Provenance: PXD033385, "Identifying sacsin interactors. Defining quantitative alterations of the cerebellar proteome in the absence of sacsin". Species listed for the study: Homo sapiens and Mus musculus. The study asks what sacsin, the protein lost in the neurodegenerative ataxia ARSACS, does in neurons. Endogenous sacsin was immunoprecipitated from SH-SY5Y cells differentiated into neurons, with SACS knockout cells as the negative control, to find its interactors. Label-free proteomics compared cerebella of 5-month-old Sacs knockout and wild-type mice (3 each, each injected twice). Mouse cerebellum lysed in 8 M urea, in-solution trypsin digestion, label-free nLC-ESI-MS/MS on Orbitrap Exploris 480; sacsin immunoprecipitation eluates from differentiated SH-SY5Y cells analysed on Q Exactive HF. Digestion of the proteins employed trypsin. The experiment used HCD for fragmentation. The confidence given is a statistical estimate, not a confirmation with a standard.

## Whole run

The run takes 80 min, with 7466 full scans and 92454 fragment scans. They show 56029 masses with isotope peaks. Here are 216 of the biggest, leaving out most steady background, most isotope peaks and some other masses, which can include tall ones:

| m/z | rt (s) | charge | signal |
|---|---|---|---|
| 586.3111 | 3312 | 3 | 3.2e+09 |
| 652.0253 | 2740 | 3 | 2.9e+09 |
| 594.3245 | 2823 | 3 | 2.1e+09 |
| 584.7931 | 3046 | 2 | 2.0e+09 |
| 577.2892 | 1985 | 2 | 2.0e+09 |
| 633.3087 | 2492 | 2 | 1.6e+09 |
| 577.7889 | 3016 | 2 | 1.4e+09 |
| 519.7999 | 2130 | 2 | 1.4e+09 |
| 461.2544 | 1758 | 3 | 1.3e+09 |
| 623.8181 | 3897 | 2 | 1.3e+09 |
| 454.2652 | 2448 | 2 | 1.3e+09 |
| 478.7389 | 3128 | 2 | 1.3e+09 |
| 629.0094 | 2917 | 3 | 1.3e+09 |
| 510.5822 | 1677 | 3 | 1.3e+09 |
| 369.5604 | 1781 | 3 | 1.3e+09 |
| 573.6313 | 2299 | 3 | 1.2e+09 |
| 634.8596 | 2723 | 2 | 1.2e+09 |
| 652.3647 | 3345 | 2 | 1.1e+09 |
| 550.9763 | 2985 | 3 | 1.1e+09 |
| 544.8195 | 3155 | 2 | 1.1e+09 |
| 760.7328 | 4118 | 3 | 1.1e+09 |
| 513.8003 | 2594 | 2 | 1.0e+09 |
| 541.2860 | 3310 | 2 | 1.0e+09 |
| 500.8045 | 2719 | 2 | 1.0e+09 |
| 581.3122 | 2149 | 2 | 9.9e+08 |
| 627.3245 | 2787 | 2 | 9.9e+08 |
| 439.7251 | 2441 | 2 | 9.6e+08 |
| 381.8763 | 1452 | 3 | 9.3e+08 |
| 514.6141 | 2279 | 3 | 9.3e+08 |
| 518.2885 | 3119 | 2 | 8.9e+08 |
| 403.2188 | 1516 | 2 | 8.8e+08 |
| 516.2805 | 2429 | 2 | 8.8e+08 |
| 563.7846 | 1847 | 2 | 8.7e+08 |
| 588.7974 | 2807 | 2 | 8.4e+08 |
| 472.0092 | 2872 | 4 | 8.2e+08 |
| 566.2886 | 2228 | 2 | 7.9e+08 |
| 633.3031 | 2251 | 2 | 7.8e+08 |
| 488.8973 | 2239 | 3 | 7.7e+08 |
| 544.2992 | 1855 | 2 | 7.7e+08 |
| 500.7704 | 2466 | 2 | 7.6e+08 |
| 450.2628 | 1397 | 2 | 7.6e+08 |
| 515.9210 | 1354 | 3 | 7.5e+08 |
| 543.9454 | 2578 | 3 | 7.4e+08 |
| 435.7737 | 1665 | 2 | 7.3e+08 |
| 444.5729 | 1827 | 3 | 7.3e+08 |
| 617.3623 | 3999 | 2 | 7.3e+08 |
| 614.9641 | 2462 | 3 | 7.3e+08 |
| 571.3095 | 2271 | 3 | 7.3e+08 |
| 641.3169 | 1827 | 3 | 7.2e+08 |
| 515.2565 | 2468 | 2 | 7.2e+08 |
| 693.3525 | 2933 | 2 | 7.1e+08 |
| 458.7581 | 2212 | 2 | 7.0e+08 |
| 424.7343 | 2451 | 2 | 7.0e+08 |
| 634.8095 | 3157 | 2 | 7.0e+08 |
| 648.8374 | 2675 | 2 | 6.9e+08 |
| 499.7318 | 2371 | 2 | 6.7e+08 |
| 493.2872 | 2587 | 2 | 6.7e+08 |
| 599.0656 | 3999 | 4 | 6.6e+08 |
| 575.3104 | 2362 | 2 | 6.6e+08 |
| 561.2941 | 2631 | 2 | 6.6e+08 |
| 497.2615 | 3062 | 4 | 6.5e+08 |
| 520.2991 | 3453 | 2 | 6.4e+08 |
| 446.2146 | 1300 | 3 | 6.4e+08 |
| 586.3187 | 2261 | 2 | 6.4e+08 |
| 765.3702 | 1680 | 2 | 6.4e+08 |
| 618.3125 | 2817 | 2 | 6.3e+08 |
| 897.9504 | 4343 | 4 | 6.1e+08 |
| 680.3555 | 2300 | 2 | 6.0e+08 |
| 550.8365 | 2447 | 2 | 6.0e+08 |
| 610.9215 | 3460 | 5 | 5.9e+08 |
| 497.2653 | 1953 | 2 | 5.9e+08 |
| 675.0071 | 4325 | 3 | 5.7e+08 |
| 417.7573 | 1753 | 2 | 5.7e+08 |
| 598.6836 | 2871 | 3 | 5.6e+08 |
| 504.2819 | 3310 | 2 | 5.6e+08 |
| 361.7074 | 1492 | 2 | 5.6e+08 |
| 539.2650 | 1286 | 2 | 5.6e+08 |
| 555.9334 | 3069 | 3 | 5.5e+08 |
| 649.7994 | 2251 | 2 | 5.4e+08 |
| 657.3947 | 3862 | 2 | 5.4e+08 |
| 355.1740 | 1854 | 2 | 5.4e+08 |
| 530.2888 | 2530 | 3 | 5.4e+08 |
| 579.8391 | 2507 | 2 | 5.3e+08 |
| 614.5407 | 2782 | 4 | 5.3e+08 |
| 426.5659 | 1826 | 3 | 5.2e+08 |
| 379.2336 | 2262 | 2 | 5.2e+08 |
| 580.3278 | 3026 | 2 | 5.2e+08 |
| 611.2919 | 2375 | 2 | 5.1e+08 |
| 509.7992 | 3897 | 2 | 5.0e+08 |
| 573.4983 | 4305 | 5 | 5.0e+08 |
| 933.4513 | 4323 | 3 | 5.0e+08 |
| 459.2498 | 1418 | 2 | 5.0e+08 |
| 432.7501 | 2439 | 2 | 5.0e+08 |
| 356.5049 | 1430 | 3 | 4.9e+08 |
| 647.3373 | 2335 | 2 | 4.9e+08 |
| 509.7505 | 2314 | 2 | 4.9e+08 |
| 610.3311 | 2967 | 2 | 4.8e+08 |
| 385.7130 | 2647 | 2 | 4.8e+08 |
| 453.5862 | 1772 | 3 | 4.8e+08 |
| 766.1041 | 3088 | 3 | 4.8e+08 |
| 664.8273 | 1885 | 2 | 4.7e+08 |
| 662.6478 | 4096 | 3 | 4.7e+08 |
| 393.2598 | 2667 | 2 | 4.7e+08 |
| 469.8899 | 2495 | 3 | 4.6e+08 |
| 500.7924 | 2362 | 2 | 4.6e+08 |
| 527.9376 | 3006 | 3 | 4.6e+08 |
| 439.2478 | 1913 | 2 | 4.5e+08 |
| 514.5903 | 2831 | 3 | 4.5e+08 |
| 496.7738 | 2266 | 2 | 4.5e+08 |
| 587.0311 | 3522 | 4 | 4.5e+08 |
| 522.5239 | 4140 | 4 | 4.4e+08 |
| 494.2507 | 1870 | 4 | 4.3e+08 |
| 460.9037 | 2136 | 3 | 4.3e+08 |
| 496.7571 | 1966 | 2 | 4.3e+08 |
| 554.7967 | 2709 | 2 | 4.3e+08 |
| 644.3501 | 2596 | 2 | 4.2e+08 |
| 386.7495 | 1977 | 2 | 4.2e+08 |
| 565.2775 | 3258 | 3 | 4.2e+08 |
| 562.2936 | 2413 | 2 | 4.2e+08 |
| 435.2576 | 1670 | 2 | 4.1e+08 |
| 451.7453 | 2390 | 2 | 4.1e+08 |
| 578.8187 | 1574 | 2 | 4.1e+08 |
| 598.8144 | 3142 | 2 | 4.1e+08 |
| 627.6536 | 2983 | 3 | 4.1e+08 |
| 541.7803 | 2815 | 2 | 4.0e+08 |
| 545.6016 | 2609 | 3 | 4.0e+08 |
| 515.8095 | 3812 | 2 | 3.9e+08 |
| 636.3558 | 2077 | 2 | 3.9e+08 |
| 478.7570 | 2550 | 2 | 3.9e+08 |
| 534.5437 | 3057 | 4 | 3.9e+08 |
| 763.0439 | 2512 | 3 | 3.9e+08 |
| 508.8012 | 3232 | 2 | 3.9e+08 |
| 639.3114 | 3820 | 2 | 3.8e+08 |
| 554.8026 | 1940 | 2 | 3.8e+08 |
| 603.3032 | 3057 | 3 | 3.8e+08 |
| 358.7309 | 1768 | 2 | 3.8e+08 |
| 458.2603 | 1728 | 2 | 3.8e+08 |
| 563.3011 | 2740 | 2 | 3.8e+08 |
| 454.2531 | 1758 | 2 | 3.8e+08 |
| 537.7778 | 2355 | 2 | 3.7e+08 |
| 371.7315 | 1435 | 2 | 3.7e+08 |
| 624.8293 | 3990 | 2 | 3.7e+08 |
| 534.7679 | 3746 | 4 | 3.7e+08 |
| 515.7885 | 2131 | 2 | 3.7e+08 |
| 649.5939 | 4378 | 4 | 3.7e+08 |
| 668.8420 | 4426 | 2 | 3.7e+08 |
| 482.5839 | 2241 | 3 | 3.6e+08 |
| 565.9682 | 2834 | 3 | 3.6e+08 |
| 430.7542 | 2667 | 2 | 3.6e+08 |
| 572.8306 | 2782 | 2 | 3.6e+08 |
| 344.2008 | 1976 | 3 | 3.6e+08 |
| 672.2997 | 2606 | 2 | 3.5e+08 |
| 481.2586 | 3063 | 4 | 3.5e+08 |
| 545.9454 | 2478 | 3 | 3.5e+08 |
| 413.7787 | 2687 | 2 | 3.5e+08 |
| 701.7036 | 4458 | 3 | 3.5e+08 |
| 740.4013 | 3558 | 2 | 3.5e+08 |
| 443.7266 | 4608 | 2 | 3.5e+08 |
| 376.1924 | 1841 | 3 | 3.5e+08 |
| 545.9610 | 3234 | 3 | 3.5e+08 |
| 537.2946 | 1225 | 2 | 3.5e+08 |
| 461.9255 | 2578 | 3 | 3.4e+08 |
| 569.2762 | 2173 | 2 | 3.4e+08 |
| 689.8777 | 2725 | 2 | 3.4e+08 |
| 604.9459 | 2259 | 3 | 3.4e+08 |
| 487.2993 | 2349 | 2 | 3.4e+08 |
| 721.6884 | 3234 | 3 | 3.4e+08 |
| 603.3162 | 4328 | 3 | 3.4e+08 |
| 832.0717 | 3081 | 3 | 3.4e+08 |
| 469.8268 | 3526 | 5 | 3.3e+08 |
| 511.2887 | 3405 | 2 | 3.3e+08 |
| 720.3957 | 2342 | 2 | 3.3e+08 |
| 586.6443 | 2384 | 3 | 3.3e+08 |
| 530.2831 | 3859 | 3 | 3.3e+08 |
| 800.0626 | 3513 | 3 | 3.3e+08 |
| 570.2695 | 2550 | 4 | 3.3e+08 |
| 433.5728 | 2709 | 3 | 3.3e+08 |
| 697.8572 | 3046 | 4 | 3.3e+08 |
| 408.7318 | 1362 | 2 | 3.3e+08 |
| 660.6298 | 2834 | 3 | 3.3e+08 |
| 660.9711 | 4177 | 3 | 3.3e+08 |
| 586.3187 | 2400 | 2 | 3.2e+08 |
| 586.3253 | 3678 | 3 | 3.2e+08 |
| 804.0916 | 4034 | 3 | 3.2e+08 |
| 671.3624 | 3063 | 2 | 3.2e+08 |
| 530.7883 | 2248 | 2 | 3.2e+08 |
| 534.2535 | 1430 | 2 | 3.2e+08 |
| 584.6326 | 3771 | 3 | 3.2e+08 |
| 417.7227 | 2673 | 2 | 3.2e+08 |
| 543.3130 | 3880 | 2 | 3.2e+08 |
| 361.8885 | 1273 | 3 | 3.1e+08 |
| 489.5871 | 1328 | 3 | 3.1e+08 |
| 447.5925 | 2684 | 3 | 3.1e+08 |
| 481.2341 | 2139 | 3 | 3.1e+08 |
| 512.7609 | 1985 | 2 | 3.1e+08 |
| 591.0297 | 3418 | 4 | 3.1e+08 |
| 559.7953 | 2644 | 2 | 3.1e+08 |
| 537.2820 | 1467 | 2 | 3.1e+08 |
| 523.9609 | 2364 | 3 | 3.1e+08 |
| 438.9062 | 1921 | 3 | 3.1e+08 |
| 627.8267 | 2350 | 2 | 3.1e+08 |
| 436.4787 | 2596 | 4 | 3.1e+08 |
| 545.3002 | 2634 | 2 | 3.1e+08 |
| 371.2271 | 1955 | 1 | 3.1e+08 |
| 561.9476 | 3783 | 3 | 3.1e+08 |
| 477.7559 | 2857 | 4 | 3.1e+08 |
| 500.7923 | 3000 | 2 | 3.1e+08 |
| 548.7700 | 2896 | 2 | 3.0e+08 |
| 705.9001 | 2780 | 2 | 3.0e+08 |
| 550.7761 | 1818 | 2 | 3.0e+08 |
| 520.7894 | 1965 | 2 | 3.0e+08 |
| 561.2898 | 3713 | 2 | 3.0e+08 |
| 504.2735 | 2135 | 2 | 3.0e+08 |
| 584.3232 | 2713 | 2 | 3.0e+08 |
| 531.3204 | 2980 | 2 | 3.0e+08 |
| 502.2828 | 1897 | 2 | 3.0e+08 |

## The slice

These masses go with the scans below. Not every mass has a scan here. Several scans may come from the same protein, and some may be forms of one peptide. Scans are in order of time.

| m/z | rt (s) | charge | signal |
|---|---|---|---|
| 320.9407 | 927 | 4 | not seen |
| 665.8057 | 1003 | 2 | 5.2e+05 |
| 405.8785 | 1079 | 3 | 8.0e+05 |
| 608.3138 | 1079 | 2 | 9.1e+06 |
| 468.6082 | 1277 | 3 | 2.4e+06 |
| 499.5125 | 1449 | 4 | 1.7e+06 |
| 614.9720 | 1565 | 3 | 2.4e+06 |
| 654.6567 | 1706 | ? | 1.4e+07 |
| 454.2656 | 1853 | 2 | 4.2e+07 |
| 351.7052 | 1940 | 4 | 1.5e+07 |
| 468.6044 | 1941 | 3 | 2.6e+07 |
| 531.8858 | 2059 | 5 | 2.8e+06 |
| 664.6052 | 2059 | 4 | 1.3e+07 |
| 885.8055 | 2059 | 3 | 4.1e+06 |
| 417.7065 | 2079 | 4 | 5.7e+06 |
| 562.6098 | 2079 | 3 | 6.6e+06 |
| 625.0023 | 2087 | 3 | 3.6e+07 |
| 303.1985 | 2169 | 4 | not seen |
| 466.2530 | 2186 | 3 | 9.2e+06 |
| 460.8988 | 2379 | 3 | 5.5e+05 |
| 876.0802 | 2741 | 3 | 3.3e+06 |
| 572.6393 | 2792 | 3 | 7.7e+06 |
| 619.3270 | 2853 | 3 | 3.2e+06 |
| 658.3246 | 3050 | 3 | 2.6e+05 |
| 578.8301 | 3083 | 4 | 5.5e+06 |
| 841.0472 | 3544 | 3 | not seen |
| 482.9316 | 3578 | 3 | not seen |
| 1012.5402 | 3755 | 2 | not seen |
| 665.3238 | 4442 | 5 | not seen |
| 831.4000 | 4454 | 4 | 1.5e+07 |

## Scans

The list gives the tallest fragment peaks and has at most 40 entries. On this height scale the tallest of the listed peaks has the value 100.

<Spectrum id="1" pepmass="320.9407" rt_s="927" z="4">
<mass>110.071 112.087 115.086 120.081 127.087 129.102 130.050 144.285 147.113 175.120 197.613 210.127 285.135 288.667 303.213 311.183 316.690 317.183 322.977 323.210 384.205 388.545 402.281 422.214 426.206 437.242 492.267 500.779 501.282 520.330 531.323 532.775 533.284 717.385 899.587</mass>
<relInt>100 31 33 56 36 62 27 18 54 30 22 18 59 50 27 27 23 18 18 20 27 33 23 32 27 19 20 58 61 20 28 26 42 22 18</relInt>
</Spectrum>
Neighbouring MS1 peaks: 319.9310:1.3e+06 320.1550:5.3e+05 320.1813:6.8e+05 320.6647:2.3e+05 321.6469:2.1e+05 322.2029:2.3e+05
Fragment annotation: 147.11 y1 +K, 303.21 y2 +R, 402.28 y3 +V, 531.32 y4 +E, 316.69 y5^2 +T, 311.18 b3 +GPR, 129.10 y1-H2O, 127.09 a2, 112.09 imm(R-NH3)
What it could be:
* GPRPQLTEVRK 0.99
Protein: Tetratricopeptide repeat protein 7B (Ttc7b, E9Q6P5)

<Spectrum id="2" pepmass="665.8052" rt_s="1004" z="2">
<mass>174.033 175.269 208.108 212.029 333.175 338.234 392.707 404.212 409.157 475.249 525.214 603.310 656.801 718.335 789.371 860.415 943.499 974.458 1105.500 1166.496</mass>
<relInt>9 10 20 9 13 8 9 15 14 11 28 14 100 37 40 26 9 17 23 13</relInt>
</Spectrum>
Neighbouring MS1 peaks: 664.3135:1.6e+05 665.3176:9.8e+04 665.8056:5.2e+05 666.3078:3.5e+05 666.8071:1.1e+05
Fragment annotation: 333.18 y3 +GEK, 404.21 y4 +A, 475.25 y5 +A, 603.31 y7 +GA, 718.34 y8 +D, 789.37 y9 +A, 860.42 y10 +A, 974.46 y11 +N, 1105.50 y12 +M, 208.11 b2-H2O, 525.21 b5-NH3, 1166.50 b13-H2O, 656.80 precursor-H2O^2
What it could be:
* QPMNAADGAAAGEK 0.99
Protein: Amino acid transporter heavy chain SLC3A2 (Slc3a2, P10852)

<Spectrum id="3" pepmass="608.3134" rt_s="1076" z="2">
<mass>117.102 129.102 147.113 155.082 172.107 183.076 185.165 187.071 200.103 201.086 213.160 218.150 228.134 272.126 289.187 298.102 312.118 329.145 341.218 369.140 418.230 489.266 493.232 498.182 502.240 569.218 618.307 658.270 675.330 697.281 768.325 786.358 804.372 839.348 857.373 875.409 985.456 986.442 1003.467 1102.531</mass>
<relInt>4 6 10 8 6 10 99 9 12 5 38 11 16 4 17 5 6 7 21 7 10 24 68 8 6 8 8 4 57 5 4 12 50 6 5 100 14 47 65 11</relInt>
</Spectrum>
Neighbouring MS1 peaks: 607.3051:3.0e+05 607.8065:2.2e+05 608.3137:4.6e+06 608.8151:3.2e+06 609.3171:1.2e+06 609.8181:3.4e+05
Fragment annotation: 147.11 y1 +K, 218.15 y2 +A, 289.19 y3 +A, 418.23 y4 +E, 489.27 y5 +A, 618.31 y6 +E, 675.33 y7 +G, 804.37 y8 +E, 875.41 y9 +A, 1003.47 y10 +Q, 502.24 y10^2, 1102.53 y11 +V, 213.16 b2 +IV, 341.22 b3 +Q, 129.10 y1-H2O, 786.36 y8-H2O, 985.46 y10-H2O, 986.44 y10-NH3, 493.23 y10-H2O^2, 185.17 a2, 172.11 QA-CO internal, 183.08 AE-H2O internal, 187.07 EG internal, 200.10 QA internal, 201.09 AE internal, 228.13 VQ internal, 272.13 AEA internal, 329.15 QAE internal
What it could be:
* IVQAEGEAEAAK 0.99
Protein: Prohibitin-2 (Phb2, O35129)

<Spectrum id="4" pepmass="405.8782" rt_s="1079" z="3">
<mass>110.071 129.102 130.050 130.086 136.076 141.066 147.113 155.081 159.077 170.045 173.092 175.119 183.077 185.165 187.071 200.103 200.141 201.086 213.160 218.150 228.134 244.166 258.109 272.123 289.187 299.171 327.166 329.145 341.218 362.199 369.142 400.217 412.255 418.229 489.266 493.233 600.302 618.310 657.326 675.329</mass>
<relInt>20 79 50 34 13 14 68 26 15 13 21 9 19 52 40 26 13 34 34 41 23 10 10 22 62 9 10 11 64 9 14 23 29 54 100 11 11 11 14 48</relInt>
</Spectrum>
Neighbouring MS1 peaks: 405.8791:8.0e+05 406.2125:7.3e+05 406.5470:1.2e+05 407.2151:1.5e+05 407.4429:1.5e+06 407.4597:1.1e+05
The same neutral mass as scan 3, in a different charge state and at about the same time. Shared peaks include that scan's b3, y1, y2, y3, y4, y5, y6 and y7.
Fragment annotation: 147.11 y1 +K, 218.15 y2 +A, 289.19 y3 +A, 418.23 y4 +E, 489.27 y5 +A, 618.31 y6 +E, 675.33 y7 +G, 213.16 b2 +IV, 341.22 b3 +Q, 412.26 b4 +A, 129.10 y1-H2O, 130.09 y1-NH3, 200.14 y2-H2O, 400.22 y4-H2O, 600.30 y6-H2O, 657.33 y7-H2O, 493.23 y10-H2O^2, 185.17 a2, 159.08 EG-CO internal, 173.09 AE-CO internal, 183.08 AE-H2O internal, 187.07 EG internal, 200.10 QA internal, 201.09 AE internal, 228.13 VQ internal, 258.11 AEG internal, 272.12 AEA internal, 299.17 VQA internal, 329.15 QAE internal
What it could be:
* IVQAEGEAEAAK 0.99
Protein: Prohibitin-2 (Phb2, O35129)

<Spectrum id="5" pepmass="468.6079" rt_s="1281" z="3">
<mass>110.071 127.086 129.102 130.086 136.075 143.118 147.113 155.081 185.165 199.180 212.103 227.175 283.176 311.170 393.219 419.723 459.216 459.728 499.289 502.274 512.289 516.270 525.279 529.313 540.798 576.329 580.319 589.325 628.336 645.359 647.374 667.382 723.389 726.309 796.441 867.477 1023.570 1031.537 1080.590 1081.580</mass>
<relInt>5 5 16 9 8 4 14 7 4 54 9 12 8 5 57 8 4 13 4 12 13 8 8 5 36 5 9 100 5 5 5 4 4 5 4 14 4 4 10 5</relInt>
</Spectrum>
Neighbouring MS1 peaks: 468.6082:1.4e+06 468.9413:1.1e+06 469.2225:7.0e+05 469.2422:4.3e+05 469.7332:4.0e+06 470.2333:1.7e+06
Fragment annotation: 147.11 y1 +K, 796.44 y7, 867.48 y8 +A, 1023.57 y10 +GV, 512.29 y10^2, 1080.59 y11 +G, 540.80 y11^2, 589.33 y12^2 +P, 393.22 y12^3, 227.18 b2 +II, 129.10 y1-H2O, 130.09 y1-NH3, 580.32 y12-H2O^2, 199.18 a2, 127.09 PG-CO internal, 155.08 PG internal, 212.10 PGG internal, 311.17 PGGV internal, 110.07 imm(H)
What it could be:
* IIPGGVAERHGGLK 0.90
Protein: Protein lin-7 homolog A (Lin7a, Q8JZS0)

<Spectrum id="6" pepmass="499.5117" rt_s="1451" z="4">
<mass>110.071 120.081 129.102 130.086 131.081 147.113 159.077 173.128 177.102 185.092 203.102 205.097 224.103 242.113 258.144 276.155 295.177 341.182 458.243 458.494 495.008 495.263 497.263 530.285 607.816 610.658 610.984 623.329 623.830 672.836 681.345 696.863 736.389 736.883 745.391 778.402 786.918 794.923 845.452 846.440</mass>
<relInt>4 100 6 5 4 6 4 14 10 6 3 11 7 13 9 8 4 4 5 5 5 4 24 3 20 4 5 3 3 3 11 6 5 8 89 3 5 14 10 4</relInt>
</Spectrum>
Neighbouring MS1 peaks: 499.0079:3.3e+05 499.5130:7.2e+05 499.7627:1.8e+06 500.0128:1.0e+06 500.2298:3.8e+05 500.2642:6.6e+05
Fragment annotation: 147.11 y1 +K, 276.16 y2 +E, 623.33 y10^2, 696.86 y11^2 +F, 745.39 y12^2 +P, 497.26 y12^3, 794.92 y13^2 +V, 530.29 y13^3, 845.45 y14^2 +T, 205.10 b2 +FG, 129.10 y1-H2O, 130.09 y1-NH3, 258.14 y2-H2O, 736.39 y12-H2O^2, 736.88 y12-NH3^2, 177.10 a2, 495.01 precursor-H2O^4, 131.08 GT-CO internal, 159.08 GT internal, 185.09 TT-H2O internal, 203.10 TT internal, 120.08 imm(F), 495.26 precursor-H2O^4 isotope, 623.83 y10^2 isotope
What it could be:
* FGTTVPFTSRKPREDEK 0.99
Protein: Protein PALS2 (Pals2, Q9JLB0)

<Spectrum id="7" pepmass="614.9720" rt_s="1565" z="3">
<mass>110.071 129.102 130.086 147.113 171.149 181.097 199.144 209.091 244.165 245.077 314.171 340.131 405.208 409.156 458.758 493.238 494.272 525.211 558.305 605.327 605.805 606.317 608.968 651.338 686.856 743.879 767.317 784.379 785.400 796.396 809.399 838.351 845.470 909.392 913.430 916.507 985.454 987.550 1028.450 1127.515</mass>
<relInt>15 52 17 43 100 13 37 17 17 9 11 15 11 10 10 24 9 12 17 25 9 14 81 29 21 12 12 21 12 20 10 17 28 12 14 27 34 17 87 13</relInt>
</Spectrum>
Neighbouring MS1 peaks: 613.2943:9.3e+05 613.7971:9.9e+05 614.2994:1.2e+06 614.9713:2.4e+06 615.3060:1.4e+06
Against scan 2, the neutral mass is about 512.30 Da heavier. Shifted by that mass: scan 2's y3 to 845.47 (y8 here), y4 to 916.51 (y9 here), y5 to 987.55 (y10 here).
Fragment annotation: 147.11 y1 +K, 845.47 y8, 916.51 y9 +A, 458.76 y9^2, 987.55 y10 +A, 494.27 y10^2, 558.31 y12^2 +GA, 651.34 y14^2 +AD, 686.86 y15^2 +A, 743.88 y16^2 +N, 809.40 y17^2 +M, 129.10 y1-H2O, 130.09 y1-NH3, 209.09 b2-NH3, 340.13 b3-NH3, 525.21 b5-NH3, 767.32 b8-H2O, 838.35 b9-H2O, 909.39 b10-H2O, 608.97 precursor-H2O^3
What it could be:
* QPMNAADGAAAGEKN(deam)GLVK 0.90
Protein: Amino acid transporter heavy chain SLC3A2 (Slc3a2, P10852)

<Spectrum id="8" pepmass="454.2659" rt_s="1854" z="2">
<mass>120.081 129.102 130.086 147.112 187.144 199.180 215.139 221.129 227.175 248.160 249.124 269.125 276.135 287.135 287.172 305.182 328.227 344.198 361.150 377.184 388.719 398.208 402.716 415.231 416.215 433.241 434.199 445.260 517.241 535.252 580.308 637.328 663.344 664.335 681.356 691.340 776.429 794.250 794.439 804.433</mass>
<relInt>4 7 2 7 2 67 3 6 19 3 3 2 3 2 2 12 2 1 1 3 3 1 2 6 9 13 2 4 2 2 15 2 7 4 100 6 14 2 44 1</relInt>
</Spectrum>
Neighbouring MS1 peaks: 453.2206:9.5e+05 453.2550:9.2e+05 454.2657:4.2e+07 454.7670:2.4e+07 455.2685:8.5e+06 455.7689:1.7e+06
Fragment annotation: 147.11 y1 +K, 248.16 y2 +T, 305.18 y3 +G, 433.24 y4 +Q, 580.31 y5 +F, 681.36 y6 +T, 794.44 y7 +L, 227.18 b2 +IL, 129.10 y1-H2O, 130.09 y1-NH3, 287.17 y3-H2O, 415.23 y4-H2O, 416.22 y4-NH3, 663.34 y6-H2O, 664.34 y6-NH3, 776.43 y7-H2O, 388.72 y7-H2O^2, 199.18 a2, 445.26 precursor-H2O^2, 187.14 LT-CO internal, 215.14 LT internal, 221.13 TF-CO internal, 249.12 TF internal, 269.13 QGT-H2O internal, 276.14 FQ internal, 287.14 QGT internal, 377.18 TFQ internal, 120.08 imm(F)
What it could be:
* ILTFQGTK 0.99
Protein: Neuronal cell adhesion molecule (Nrcam, Q810U4)

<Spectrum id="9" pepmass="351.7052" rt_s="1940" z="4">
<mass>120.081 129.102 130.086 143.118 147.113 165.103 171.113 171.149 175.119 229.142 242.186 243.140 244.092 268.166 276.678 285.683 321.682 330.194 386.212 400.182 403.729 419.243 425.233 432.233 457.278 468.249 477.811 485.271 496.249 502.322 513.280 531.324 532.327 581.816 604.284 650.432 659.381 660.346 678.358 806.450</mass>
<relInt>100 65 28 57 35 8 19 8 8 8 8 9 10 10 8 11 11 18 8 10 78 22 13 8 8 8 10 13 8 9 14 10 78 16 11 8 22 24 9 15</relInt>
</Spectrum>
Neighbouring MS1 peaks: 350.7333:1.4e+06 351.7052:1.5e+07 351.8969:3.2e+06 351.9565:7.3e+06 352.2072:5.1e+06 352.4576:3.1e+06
Fragment annotation: 147.11 y1 +K, 531.32 y4 +RLD, 659.38 y5 +Q, 330.19 y5^2, 806.45 y6 +F, 403.73 y6^2, 581.82 y9^2 +NEL, 242.19 b2 +LK, 485.27 b4 +NE, 243.14 b4^2, 129.10 y1-H2O, 130.09 y1-NH3, 321.68 y5-NH3^2, 468.25 b4-NH3, 457.28 a4, 244.09 NE internal, 432.23 FQR internal, 513.28 QRLD internal, 120.08 imm(F)
What it could be:
* LKNELFQRLDK 0.99
Protein: Hydroxyacyl-coenzyme A dehydrogenase, mitochondrial (Hadh, Q61425)

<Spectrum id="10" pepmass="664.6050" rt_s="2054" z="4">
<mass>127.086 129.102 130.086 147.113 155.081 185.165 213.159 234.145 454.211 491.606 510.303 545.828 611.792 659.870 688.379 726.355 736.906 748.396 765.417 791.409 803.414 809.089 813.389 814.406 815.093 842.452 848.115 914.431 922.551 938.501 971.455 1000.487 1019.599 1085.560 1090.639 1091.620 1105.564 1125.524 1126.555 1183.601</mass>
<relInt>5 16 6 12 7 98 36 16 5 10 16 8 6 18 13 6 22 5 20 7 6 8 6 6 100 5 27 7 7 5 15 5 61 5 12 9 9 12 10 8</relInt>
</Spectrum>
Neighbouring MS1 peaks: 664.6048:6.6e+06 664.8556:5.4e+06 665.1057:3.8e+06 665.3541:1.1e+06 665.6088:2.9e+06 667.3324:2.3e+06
Fragment annotation: 147.11 y1 +K, 234.15 y2 +S, 922.55 y9, 1019.60 y10 +P, 510.30 y10^2, 1090.64 y11 +A, 545.83 y11^2, 659.87 y13^2 +PM, 688.38 y14^2 +G, 736.91 y15^2 +P, 491.61 y15^3, 765.42 y16^2 +G, 748.40 y23^3, 791.41 y24^3 +E, 815.09 y25^3 +A, 848.12 y26^3 +V, 213.16 b2 +IV, 938.50 b9, 1183.60 b12 +STG, 129.10 y1-H2O, 130.09 y1-NH3, 185.17 a2, 127.09 PG-CO internal, 155.08 PG internal, 454.21 PGPMA internal
What it could be:
* IVAERPGTNSTGPGPMAPPRAPGPLSK 0.99
Protein: Transcription intermediary factor 1-beta (Trim28, Q62318)

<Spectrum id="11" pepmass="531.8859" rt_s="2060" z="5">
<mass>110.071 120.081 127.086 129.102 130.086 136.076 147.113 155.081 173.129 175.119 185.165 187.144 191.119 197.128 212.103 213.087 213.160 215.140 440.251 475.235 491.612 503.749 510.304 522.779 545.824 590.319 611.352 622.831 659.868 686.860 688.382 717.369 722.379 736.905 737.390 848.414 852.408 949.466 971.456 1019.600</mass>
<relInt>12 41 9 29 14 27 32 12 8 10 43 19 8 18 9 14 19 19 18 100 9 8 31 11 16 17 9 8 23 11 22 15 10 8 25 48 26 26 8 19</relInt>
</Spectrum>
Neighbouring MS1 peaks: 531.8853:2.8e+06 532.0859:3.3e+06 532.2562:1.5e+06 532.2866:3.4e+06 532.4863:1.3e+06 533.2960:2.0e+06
The same neutral mass as scan 10, at another charge and at about the same time. Recurring here: scan 10's y1, y10, y10^2, y11^2, y13^2, y14^2, y15^2 and y15^3.
Fragment annotation: 147.11 y1 +K, 1019.60 y10, 510.30 y10^2, 545.82 y11^2 +A, 611.35 y12^2 +M, 659.87 y13^2 +P, 440.25 y13^3, 688.38 y14^2 +G, 736.91 y15^2 +P, 491.61 y15^3, 213.16 b2 +IV, 129.10 y1-H2O, 130.09 y1-NH3, 185.17 a2, 212.10 GPG internal
What it could be:
* IVAERPGTNSTGPGPMAPPRAPGPLSK 0.90
Protein: Transcription intermediary factor 1-beta (Trim28, Q62318)

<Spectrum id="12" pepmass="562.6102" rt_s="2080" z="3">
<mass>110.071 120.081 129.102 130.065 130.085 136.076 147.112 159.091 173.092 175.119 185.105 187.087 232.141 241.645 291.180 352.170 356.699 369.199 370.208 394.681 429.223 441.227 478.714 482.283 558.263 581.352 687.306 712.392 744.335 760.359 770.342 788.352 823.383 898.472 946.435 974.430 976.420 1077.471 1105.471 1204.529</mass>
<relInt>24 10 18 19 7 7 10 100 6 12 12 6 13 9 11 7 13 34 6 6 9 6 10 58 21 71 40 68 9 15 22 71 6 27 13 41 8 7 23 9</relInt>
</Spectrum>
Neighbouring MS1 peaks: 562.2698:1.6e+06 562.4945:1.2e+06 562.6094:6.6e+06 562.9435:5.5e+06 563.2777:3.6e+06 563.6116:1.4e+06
Fragment annotation: 175.12 y1 +R, 232.14 y2 +G, 369.20 y3 +H, 185.11 y3^2, 482.28 y4 +I, 241.65 y4^2, 581.35 y5 +V, 291.18 y5^2, 712.39 y6 +M, 356.70 y6^2, 898.47 y7 +W, 429.22 b4, 558.26 b5 +E, 687.31 b6 +E, 788.35 b7 +T, 394.68 b7^2, 974.43 b8 +W, 1105.47 b9 +M, 352.17 y3-NH3, 441.23 y7-NH3^2, 770.34 b7-H2O, 478.71 b8-H2O^2, 760.36 a7, 946.44 a8, 1077.47 a9, 110.07 imm(H), 159.09 imm(W)
What it could be:
* RNSAEETWMVIHGR 0.99
Protein: Cytochrome b5 type B (Cyb5b, Q9CQX2)

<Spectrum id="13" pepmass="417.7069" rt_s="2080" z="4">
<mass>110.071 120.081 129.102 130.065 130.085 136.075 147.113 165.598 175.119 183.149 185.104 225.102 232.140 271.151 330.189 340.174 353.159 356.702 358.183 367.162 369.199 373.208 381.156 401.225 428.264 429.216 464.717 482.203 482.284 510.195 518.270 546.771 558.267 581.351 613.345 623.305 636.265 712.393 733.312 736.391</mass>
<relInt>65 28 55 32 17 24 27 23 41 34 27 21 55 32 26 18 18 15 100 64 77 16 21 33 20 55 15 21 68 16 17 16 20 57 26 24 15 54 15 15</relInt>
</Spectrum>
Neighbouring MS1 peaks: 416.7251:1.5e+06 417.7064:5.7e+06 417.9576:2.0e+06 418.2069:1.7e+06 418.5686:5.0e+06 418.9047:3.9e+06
Against scan 12, the neutral mass is about 18.01 Da lighter. Shared peaks include scan 12's y1, y2, y3, y3^2, y4, y5, y6 and y6^2.
Fragment annotation: 175.12 y1 +R, 232.14 y2 +G, 369.20 y3 +H, 185.10 y3^2, 482.28 y4 +I, 581.35 y5 +V, 712.39 y6 +M, 356.70 y6^2, 271.15 b2 +RN, 358.18 b3 +S, 558.27 b5 +AE, 546.77 y9-H2O^2, 340.17 b3-H2O, 330.19 a3, 110.07 imm(H)
What it could be:
* RNSAEET(-h2o)WMVIHGR 0.60
* RNSAEE(-h2o)TWMVIHGR 0.25
* none of these 0.15
Positional isomers that this scan does not fully resolve.
Protein: Cytochrome b5 type B (Cyb5b, Q9CQX2)

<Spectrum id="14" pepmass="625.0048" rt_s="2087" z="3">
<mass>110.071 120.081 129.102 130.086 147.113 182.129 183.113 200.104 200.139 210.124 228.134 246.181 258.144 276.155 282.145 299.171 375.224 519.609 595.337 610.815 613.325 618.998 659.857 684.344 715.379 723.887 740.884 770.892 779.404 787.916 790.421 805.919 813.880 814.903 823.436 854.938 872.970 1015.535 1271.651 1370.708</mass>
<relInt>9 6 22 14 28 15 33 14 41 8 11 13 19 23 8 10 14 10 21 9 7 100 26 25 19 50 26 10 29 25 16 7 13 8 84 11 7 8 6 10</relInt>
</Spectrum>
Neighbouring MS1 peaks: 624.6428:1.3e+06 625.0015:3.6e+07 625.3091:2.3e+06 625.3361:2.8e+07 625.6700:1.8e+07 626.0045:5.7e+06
Fragment annotation: 147.11 y1 +K, 276.16 y2 +E, 375.22 y3 +V, 595.34 y10^2, 659.86 y11^2 +E, 723.89 y12^2 +Q, 787.92 y13^2 +Q, 823.44 y14^2 +A, 872.97 y15^2 +V, 228.13 b2 +QV, 299.17 b3 +A, 129.10 y1-H2O, 130.09 y1-NH3, 258.14 y2-H2O, 715.38 y12-NH3^2, 779.40 y13-NH3^2, 210.12 b2-H2O, 282.15 b3-NH3, 610.82 b11-H2O^2, 740.88 b13-H2O^2, 790.42 b14-H2O^2, 854.94 b15-H2O^2, 200.14 a2, 619.00 precursor-H2O^3, 200.10 AQ internal, 120.08 imm(F)
What it could be:
* QVAQQEAQRAQFLVEK 0.90
Protein: Prohibitin-2 (Phb2, O35129)

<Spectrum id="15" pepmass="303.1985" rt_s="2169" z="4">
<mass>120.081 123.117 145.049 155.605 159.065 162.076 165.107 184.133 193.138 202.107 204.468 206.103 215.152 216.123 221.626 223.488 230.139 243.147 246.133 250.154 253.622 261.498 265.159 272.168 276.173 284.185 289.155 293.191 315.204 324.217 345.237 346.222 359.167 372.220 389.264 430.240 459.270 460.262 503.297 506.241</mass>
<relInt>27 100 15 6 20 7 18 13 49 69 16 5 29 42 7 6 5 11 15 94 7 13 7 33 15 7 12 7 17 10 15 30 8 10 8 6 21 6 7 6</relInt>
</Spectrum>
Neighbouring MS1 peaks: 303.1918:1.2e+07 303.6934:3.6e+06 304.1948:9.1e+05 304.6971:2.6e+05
Fragment annotation: none made
What it could be: unassigned

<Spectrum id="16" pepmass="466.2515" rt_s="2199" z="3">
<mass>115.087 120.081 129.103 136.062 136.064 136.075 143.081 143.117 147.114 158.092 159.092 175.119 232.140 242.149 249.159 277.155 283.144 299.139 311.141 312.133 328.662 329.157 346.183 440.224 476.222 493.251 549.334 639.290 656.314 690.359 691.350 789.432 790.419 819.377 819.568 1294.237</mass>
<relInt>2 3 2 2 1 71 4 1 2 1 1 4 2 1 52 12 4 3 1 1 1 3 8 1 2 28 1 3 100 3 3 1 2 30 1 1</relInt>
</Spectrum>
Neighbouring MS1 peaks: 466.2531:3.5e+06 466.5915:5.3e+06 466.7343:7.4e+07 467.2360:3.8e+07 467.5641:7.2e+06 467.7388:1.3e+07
Fragment annotation: none made
What it could be: no reliable match

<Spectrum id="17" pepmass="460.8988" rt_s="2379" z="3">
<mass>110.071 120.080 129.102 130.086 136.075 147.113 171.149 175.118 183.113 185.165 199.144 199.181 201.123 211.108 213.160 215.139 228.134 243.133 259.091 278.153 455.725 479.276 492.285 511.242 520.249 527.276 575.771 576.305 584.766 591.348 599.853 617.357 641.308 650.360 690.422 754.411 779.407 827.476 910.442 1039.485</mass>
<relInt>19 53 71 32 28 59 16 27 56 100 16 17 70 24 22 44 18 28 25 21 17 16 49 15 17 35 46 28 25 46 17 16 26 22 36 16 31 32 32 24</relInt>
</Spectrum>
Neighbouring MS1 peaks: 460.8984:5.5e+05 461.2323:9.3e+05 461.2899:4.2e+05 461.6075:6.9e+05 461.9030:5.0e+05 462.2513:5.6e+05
Fragment annotation: 147.11 y1 +K, 650.36 y5, 779.41 y6 +E, 910.44 y7 +M, 455.73 y7^2, 1039.49 y8 +E, 520.25 y8^2, 584.77 y9^2 +E, 641.31 y10^2 +L, 213.16 b2 +VL, 129.10 y1-H2O, 130.09 y1-NH3, 511.24 y8-H2O^2, 185.17 a2, 215.14 LE-CO internal, 243.13 LE internal, 259.09 EE internal, 120.08 imm(F)
What it could be:
* VLEEMEARFEK 0.99
Protein: Protein lin-7 homolog A (Lin7a, Q8JZS0) (or a close relative)

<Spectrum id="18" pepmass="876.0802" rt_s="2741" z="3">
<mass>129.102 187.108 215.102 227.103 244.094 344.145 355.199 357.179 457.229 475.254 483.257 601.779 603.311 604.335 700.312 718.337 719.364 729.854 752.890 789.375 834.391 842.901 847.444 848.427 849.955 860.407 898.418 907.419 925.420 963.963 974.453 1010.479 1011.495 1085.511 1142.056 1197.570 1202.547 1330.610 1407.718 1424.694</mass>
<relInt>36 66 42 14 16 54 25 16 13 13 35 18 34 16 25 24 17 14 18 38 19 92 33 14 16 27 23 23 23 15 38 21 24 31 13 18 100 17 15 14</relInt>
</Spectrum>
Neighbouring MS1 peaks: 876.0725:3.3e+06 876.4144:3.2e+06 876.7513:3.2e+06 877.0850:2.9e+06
Compared with scan 2, this peptide measures about 1295.62 Da heavier. Shared peaks include scan 2's y5, y7, y8, y9, y10 and y11.
Fragment annotation: 475.25 y5, 603.31 y7 +GA, 718.34 y8 +D, 789.38 y9 +A, 860.41 y10 +A, 974.45 y11 +N, 1202.55 y13 +PM, 601.78 y13^2, 1330.61 y14 +Q, 729.85 y15^2 +K, 842.90 y17^2 +PE, 907.42 y18^2 +E, 963.96 y19^2 +L, 1085.51 y21^2 +NE, 1142.06 y22^2 +L, 215.10 b2 +DV, 344.15 b3 +E, 457.23 b4 +L, 700.31 b6 +NE, 1424.69 b12, 129.10 y1-H2O, 834.39 y17-NH3^2, 898.42 y18-H2O^2, 1197.57 y23-H2O^2, 925.42 b8-NH3, 187.11 a2, 227.10 EP internal, 244.09 NE internal, 355.20 PEK internal, 357.18 ELN internal, 483.26 PEKQ internal
What it could be:
* DVELNELEPEKQPMNAADGAAAGEK 0.99
Protein: Amino acid transporter heavy chain SLC3A2 (Slc3a2, P10852)

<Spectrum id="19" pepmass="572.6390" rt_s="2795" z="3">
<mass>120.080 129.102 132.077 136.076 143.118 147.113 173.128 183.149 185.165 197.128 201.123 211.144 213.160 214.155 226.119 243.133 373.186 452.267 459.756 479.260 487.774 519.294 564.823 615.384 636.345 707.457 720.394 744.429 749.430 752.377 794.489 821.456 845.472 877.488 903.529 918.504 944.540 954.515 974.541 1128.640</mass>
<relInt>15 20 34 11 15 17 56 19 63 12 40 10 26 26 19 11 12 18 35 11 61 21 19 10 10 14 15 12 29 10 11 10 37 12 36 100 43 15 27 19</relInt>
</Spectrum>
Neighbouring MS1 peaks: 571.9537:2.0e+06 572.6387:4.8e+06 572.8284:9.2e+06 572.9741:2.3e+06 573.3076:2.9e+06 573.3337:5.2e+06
Fragment annotation: 147.11 y1 +K, 519.29 y4 +PFQ, 821.46 y7 +SSK, 918.50 y8 +P, 459.76 y8^2, 1128.64 y10 +PL, 564.82 y10^2, 752.38 y13^2 +EMD, 213.16 b2 +VL, 129.10 y1-H2O, 185.17 a2, 373.19 PFQ internal, 120.08 imm(F)
What it could be:
* VLEMDPLPSSKPFQK 0.90
Protein: Spermatid perinuclear RNA-binding protein (Strbp, Q91WM1)
Likely interfering peptide: TVVTEAGNLLK (2+), giving 201.12 b2, 615.38 y6, 744.43 y7, 845.47 y8, 944.54 y9

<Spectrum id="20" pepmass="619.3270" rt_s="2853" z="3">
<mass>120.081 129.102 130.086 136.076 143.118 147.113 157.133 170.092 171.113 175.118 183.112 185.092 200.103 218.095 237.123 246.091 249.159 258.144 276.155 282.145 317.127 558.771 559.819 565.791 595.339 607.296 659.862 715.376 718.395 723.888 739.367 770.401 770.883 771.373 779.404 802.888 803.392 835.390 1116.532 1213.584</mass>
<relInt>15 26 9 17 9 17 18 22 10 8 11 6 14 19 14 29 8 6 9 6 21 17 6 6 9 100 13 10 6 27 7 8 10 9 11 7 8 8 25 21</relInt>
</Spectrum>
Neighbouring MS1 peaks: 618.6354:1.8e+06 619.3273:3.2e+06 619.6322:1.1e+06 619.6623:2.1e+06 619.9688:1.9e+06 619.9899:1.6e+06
Against scan 14, the neutral mass is about 17.03 Da lighter. The peaks in common include that scan's y1, y2, y10^2, y11^2 and y12^2. Moved by the same mass: scan 14's b3 to 282.15.
Fragment annotation: 147.11 y1 +K, 276.16 y2 +E, 559.82 y9^2, 595.34 y10^2 +A, 659.86 y11^2 +E, 723.89 y12^2 +Q, 282.15 b3 +(pyro)-QVA, 129.10 y1-H2O, 130.09 y1-NH3, 258.14 y2-H2O, 715.38 y12-NH3^2, 779.40 y13-NH3^2, 183.11 a2, 120.08 imm(F)
What it could be:
* (pyro)-QVAQQEAQRAQFLVEK 0.90
Protein: Prohibitin-2 (Phb2, O35129)

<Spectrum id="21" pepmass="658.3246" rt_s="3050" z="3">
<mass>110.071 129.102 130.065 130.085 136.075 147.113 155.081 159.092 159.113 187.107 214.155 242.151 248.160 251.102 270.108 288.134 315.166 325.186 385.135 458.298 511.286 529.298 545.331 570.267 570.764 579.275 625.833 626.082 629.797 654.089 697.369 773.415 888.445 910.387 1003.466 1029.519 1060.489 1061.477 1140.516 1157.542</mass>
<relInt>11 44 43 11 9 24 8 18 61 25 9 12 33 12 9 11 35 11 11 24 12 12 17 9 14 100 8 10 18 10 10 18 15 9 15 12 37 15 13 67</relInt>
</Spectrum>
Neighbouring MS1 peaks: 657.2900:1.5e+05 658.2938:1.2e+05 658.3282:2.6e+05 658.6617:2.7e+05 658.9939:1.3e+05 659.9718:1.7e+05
Fragment annotation: 147.11 y1 +K, 248.16 y2 +T, 458.30 y4 +PI, 545.33 y5 +S, 773.42 y7 +NN, 888.45 y8 +D, 1003.47 y9 +D, 1060.49 y10 +G, 1157.54 y11 +P, 579.28 y11^2, 629.80 y12^2 +T, 187.11 b2 +SV, 315.17 b3 +Q, 529.30 b5 +LT, 129.10 y1-H2O, 130.09 y1-NH3, 1140.52 y11-NH3, 570.27 y11-H2O^2, 570.76 y11-NH3^2, 511.29 b5-H2O, 697.37 b6-H2O, 159.11 a2, 155.08 PG internal, 214.16 QL-CO internal, 242.15 QL internal, 270.11 PGD internal, 288.13 TW internal, 385.14 PGDD internal, 159.09 imm(W)
What it could be:
* SVQLTWTPGDDNNSPITK 0.99
Protein: Neuronal cell adhesion molecule (Nrcam, Q810U4)

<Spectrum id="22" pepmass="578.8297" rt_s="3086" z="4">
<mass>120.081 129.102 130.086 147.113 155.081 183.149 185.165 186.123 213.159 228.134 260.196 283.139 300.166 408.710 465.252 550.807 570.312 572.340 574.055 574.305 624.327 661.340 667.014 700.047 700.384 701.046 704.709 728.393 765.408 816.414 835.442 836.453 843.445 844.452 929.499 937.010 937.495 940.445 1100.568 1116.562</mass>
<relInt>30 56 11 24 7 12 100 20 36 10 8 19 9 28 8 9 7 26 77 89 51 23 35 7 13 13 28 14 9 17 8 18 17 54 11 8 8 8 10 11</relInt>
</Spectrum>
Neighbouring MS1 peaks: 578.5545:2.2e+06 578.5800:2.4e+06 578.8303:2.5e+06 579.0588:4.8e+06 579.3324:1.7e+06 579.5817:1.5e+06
Fragment annotation: none made
What it could be: no reliable match

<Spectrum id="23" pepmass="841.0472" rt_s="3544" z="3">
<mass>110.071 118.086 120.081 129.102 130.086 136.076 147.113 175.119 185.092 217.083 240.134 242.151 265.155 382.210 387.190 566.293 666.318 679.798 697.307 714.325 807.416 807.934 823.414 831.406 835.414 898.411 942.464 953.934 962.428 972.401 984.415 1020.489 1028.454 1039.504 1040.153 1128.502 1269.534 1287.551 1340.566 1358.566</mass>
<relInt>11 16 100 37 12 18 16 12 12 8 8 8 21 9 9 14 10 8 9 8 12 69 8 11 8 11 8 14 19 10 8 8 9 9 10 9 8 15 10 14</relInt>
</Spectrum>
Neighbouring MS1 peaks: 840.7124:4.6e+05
Fragment annotation: 118.09 y1 +V, 265.16 y2 +F, 387.19 b3 +EKE, 984.42 b9, 1287.55 b12 +SSE, 1358.57 b13 +A, 679.80 b13^2, 962.43 b19^2, 1128.50 b22^2 +MNS, 240.13 b2-H2O, 185.09 b3-H2O^2, 666.32 b6-H2O, 1269.53 b12-H2O, 1340.57 b13-H2O, 953.93 b19-NH3^2, 217.08 ES internal, 382.21 PVNA internal, 566.29 PSPVNA internal, 120.08 imm(F)
What it could be:
* EKEPAEGNESSEAPSPVNAMNSFV via the M+1 peak 0.90
Protein: Neuronal cell adhesion molecule (Nrcam, Q810U4)

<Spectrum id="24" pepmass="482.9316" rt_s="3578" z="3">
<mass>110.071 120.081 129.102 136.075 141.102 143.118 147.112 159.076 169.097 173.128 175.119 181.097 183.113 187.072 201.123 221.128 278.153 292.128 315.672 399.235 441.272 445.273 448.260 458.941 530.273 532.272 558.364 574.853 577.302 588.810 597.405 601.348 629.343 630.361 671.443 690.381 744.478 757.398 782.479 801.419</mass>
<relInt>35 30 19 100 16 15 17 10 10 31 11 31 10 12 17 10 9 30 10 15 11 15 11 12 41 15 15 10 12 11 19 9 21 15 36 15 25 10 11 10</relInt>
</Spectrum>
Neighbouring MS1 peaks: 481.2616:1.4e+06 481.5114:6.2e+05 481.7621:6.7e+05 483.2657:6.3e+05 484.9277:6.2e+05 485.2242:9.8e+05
Fragment annotation: 147.11 y1 +K, 278.15 y2 +M, 448.26 y4 +GL, 577.30 y5 +E, 690.38 y6 +L, 399.24 b3 +REL, 530.27 b4 +M, 629.34 b5 +V, 757.40 b6 +Q, 129.10 y1-H2O, 801.42 y7-NH3, 601.35 a5
What it could be:
* RELMVQLEGLMK 0.99
Protein: Dystrobrevin alpha (Dtna, Q9D2N4) (or a close relative)

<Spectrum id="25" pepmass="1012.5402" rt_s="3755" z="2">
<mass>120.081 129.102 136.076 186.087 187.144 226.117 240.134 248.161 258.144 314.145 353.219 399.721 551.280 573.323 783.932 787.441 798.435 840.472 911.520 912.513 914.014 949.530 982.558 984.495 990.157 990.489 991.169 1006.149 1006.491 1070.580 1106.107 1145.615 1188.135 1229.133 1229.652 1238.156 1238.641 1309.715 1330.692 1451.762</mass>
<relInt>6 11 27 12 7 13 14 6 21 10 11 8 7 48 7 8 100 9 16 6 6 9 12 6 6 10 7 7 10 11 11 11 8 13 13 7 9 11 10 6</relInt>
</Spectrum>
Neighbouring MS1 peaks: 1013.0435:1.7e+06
Fragment annotation: 248.16 y2 +TK, 798.44 y8, 911.52 y9 +L, 982.56 y10 +A, 240.13 b3 +AAP, 129.10 y1-H2O, 551.28 PDAAPV internal
What it could be:
* AAPQDKTSRSALPDAAPVTK 0.90
Protein: Ankyrin repeat and SAM domain-containing protein 6 (ANKS6, Q68DC2, Homo sapiens)

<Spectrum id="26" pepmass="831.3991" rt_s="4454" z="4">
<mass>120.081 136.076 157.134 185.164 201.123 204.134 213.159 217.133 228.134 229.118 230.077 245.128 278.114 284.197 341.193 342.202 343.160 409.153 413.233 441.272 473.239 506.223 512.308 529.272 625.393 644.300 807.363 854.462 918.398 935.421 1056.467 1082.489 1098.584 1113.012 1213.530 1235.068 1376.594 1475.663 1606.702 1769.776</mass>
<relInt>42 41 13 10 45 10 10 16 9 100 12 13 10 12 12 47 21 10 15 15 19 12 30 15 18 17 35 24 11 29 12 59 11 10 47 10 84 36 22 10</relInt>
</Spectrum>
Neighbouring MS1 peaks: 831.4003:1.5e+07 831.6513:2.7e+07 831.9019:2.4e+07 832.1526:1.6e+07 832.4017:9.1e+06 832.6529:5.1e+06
Fragment annotation: 204.13 y2 +GK, 341.19 y3 +H, 529.27 y5 +ST, 644.30 y6 +D, 807.36 y7 +Y, 935.42 y8 +Q, 1082.49 y9 +F, 1213.53 y10 +M, 1376.59 y11 +Y, 1475.66 y12 +V, 1606.70 y13 +M, 1769.78 y14 +Y, 1056.47 y17^2 +DLN, 1113.01 y18^2 +I, 1235.07 y20^2 +PF, 229.12 b2 +VE, 342.20 b3 +I, 441.27 b4 +V, 512.31 b5 +A, 625.39 b6 +I, 854.46 b8 +ND, 1098.58 b10 +PF, 918.40 y8-NH3, 201.12 a2, 185.16 IV-CO internal, 213.16 IV internal, 217.13 PF-CO internal, 228.13 IN internal, 230.08 ND internal, 245.13 PF internal, 278.11 NY internal, 284.20 IVA internal, 343.16 IND internal, 409.15 NYM internal, 473.24 DPFI internal, 506.22 DLNY internal, 120.08 imm(F), 136.08 imm(Y)
What it could be:
* VEIVAINDPFIDLNYMVYMFQYDSTHGK 0.99
Protein: Glyceraldehyde-3-phosphate dehydrogenase (Gapdh, P16858)

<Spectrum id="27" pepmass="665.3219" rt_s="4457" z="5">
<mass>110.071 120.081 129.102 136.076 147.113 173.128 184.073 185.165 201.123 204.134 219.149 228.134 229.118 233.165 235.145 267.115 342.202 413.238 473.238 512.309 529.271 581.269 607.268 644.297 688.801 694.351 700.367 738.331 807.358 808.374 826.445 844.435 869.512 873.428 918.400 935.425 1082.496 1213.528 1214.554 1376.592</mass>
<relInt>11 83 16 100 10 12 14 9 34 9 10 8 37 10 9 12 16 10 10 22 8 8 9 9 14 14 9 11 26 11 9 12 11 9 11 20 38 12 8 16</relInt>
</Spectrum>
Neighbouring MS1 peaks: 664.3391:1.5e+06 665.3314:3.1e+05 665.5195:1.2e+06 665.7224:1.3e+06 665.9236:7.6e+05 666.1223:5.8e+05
The same neutral mass as scan 26, at another charge and at about the same time. Shared peaks include that scan's y2, y5, y6, y7, y8, y9, y10 and y11.
Fragment annotation: 147.11 y1 +K, 204.13 y2 +G, 529.27 y5 +STH, 644.30 y6 +D, 807.36 y7 +Y, 935.43 y8 +Q, 1082.50 y9 +F, 1213.53 y10 +M, 607.27 y10^2, 1376.59 y11 +Y, 688.80 y11^2, 738.33 y12^2 +V, 229.12 b2 +VE, 342.20 b3 +I, 512.31 b5 +VA, 129.10 y1-H2O, 918.40 y8-NH3, 201.12 a2, 228.13 IN internal, 413.24 EIVA internal, 473.24 DPFI internal, 700.37 PFIDLN internal, 110.07 imm(H), 120.08 imm(F), 136.08 imm(Y)
What it could be:
* VEIVAINDPFIDLNYMVYMFQYDSTHGK 0.90
Protein: Glyceraldehyde-3-phosphate dehydrogenase (Gapdh, P16858)

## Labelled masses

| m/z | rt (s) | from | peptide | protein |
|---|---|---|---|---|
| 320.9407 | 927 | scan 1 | GPRPQLTEVRK | Ttc7b |
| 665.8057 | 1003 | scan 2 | QPMNAADGAAAGEK | Slc3a2 |
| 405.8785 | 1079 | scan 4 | IVQAEGEAEAAK | Phb2 |
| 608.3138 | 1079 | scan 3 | IVQAEGEAEAAK | Phb2 |
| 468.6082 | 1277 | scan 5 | IIPGGVAERHGGLK | Lin7a |
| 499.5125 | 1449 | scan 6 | FGTTVPFTSRKPREDEK | Pals2 |
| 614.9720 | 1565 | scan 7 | QPMNAADGAAAGEKN(deam)GLVK | Slc3a2 |
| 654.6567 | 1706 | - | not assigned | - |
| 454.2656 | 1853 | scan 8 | ILTFQGTK | Nrcam |
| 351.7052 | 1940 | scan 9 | LKNELFQRLDK | Hadh |
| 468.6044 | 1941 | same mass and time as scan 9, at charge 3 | LKNELFQRLDK | Hadh |
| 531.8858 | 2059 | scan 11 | IVAERPGTNSTGPGPMAPPRAPGPLSK | Trim28 |
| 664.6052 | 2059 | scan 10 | IVAERPGTNSTGPGPMAPPRAPGPLSK | Trim28 |
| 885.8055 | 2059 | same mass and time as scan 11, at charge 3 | IVAERPGTNSTGPGPMAPPRAPGPLSK | Trim28 |
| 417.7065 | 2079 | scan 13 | RNSAEET(-h2o)WMVIHGR (site uncertain) | Cyb5b |
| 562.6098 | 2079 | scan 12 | RNSAEETWMVIHGR | Cyb5b |
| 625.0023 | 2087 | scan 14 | QVAQQEAQRAQFLVEK | Phb2 |
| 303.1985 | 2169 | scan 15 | not assigned | - |
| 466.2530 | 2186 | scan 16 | not assigned | - |
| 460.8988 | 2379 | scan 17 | VLEEMEARFEK | Lin7a (or a close relative) |
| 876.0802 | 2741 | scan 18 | DVELNELEPEKQPMNAADGAAAGEK | Slc3a2 |
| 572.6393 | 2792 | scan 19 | VLEMDPLPSSKPFQK | Strbp |
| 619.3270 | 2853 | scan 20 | (pyro)-QVAQQEAQRAQFLVEK | Phb2 |
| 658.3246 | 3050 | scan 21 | SVQLTWTPGDDNNSPITK | Nrcam |
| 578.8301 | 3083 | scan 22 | not assigned | - |
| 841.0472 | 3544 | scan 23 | EKEPAEGNESSEAPSPVNAMNSFV via the M+1 peak | Nrcam |
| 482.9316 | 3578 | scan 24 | RELMVQLEGLMK | Dtna (or a close relative) |
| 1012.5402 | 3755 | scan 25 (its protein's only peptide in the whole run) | AAPQDKTSRSALPDAAPVTK | ANKS6 (rests on one peptide) |
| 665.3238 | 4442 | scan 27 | VEIVAINDPFIDLNYMVYMFQYDSTHGK | Gapdh |
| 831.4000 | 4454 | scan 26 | VEIVAINDPFIDLNYMVYMFQYDSTHGK | Gapdh |

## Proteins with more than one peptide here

- Scans 2, 7 and 18: 3 peptides of Amino acid transporter heavy chain SLC3A2 (Slc3a2, P10852). These scans cover residues 11-40 of its 526 residues.
- Scans 3, 4, 14 and 20: 2 peptides of Prohibitin-2 (Phb2, O35129). These scans cover residues 201-216 and 225-236 of its 299 residues.
- Scans 5 and 17: 2 peptides of Protein lin-7 homolog A (Lin7a, Q8JZS0). These scans cover residues 137-150 and 192-202 of its 233 residues. 1 of the peptides could also come from a close relative.
- Scans 8, 21 and 23: 3 peptides of Neuronal cell adhesion molecule (Nrcam, Q810U4). These scans cover residues 656-673, 897-904 and 1233-1256 of its 1256 residues.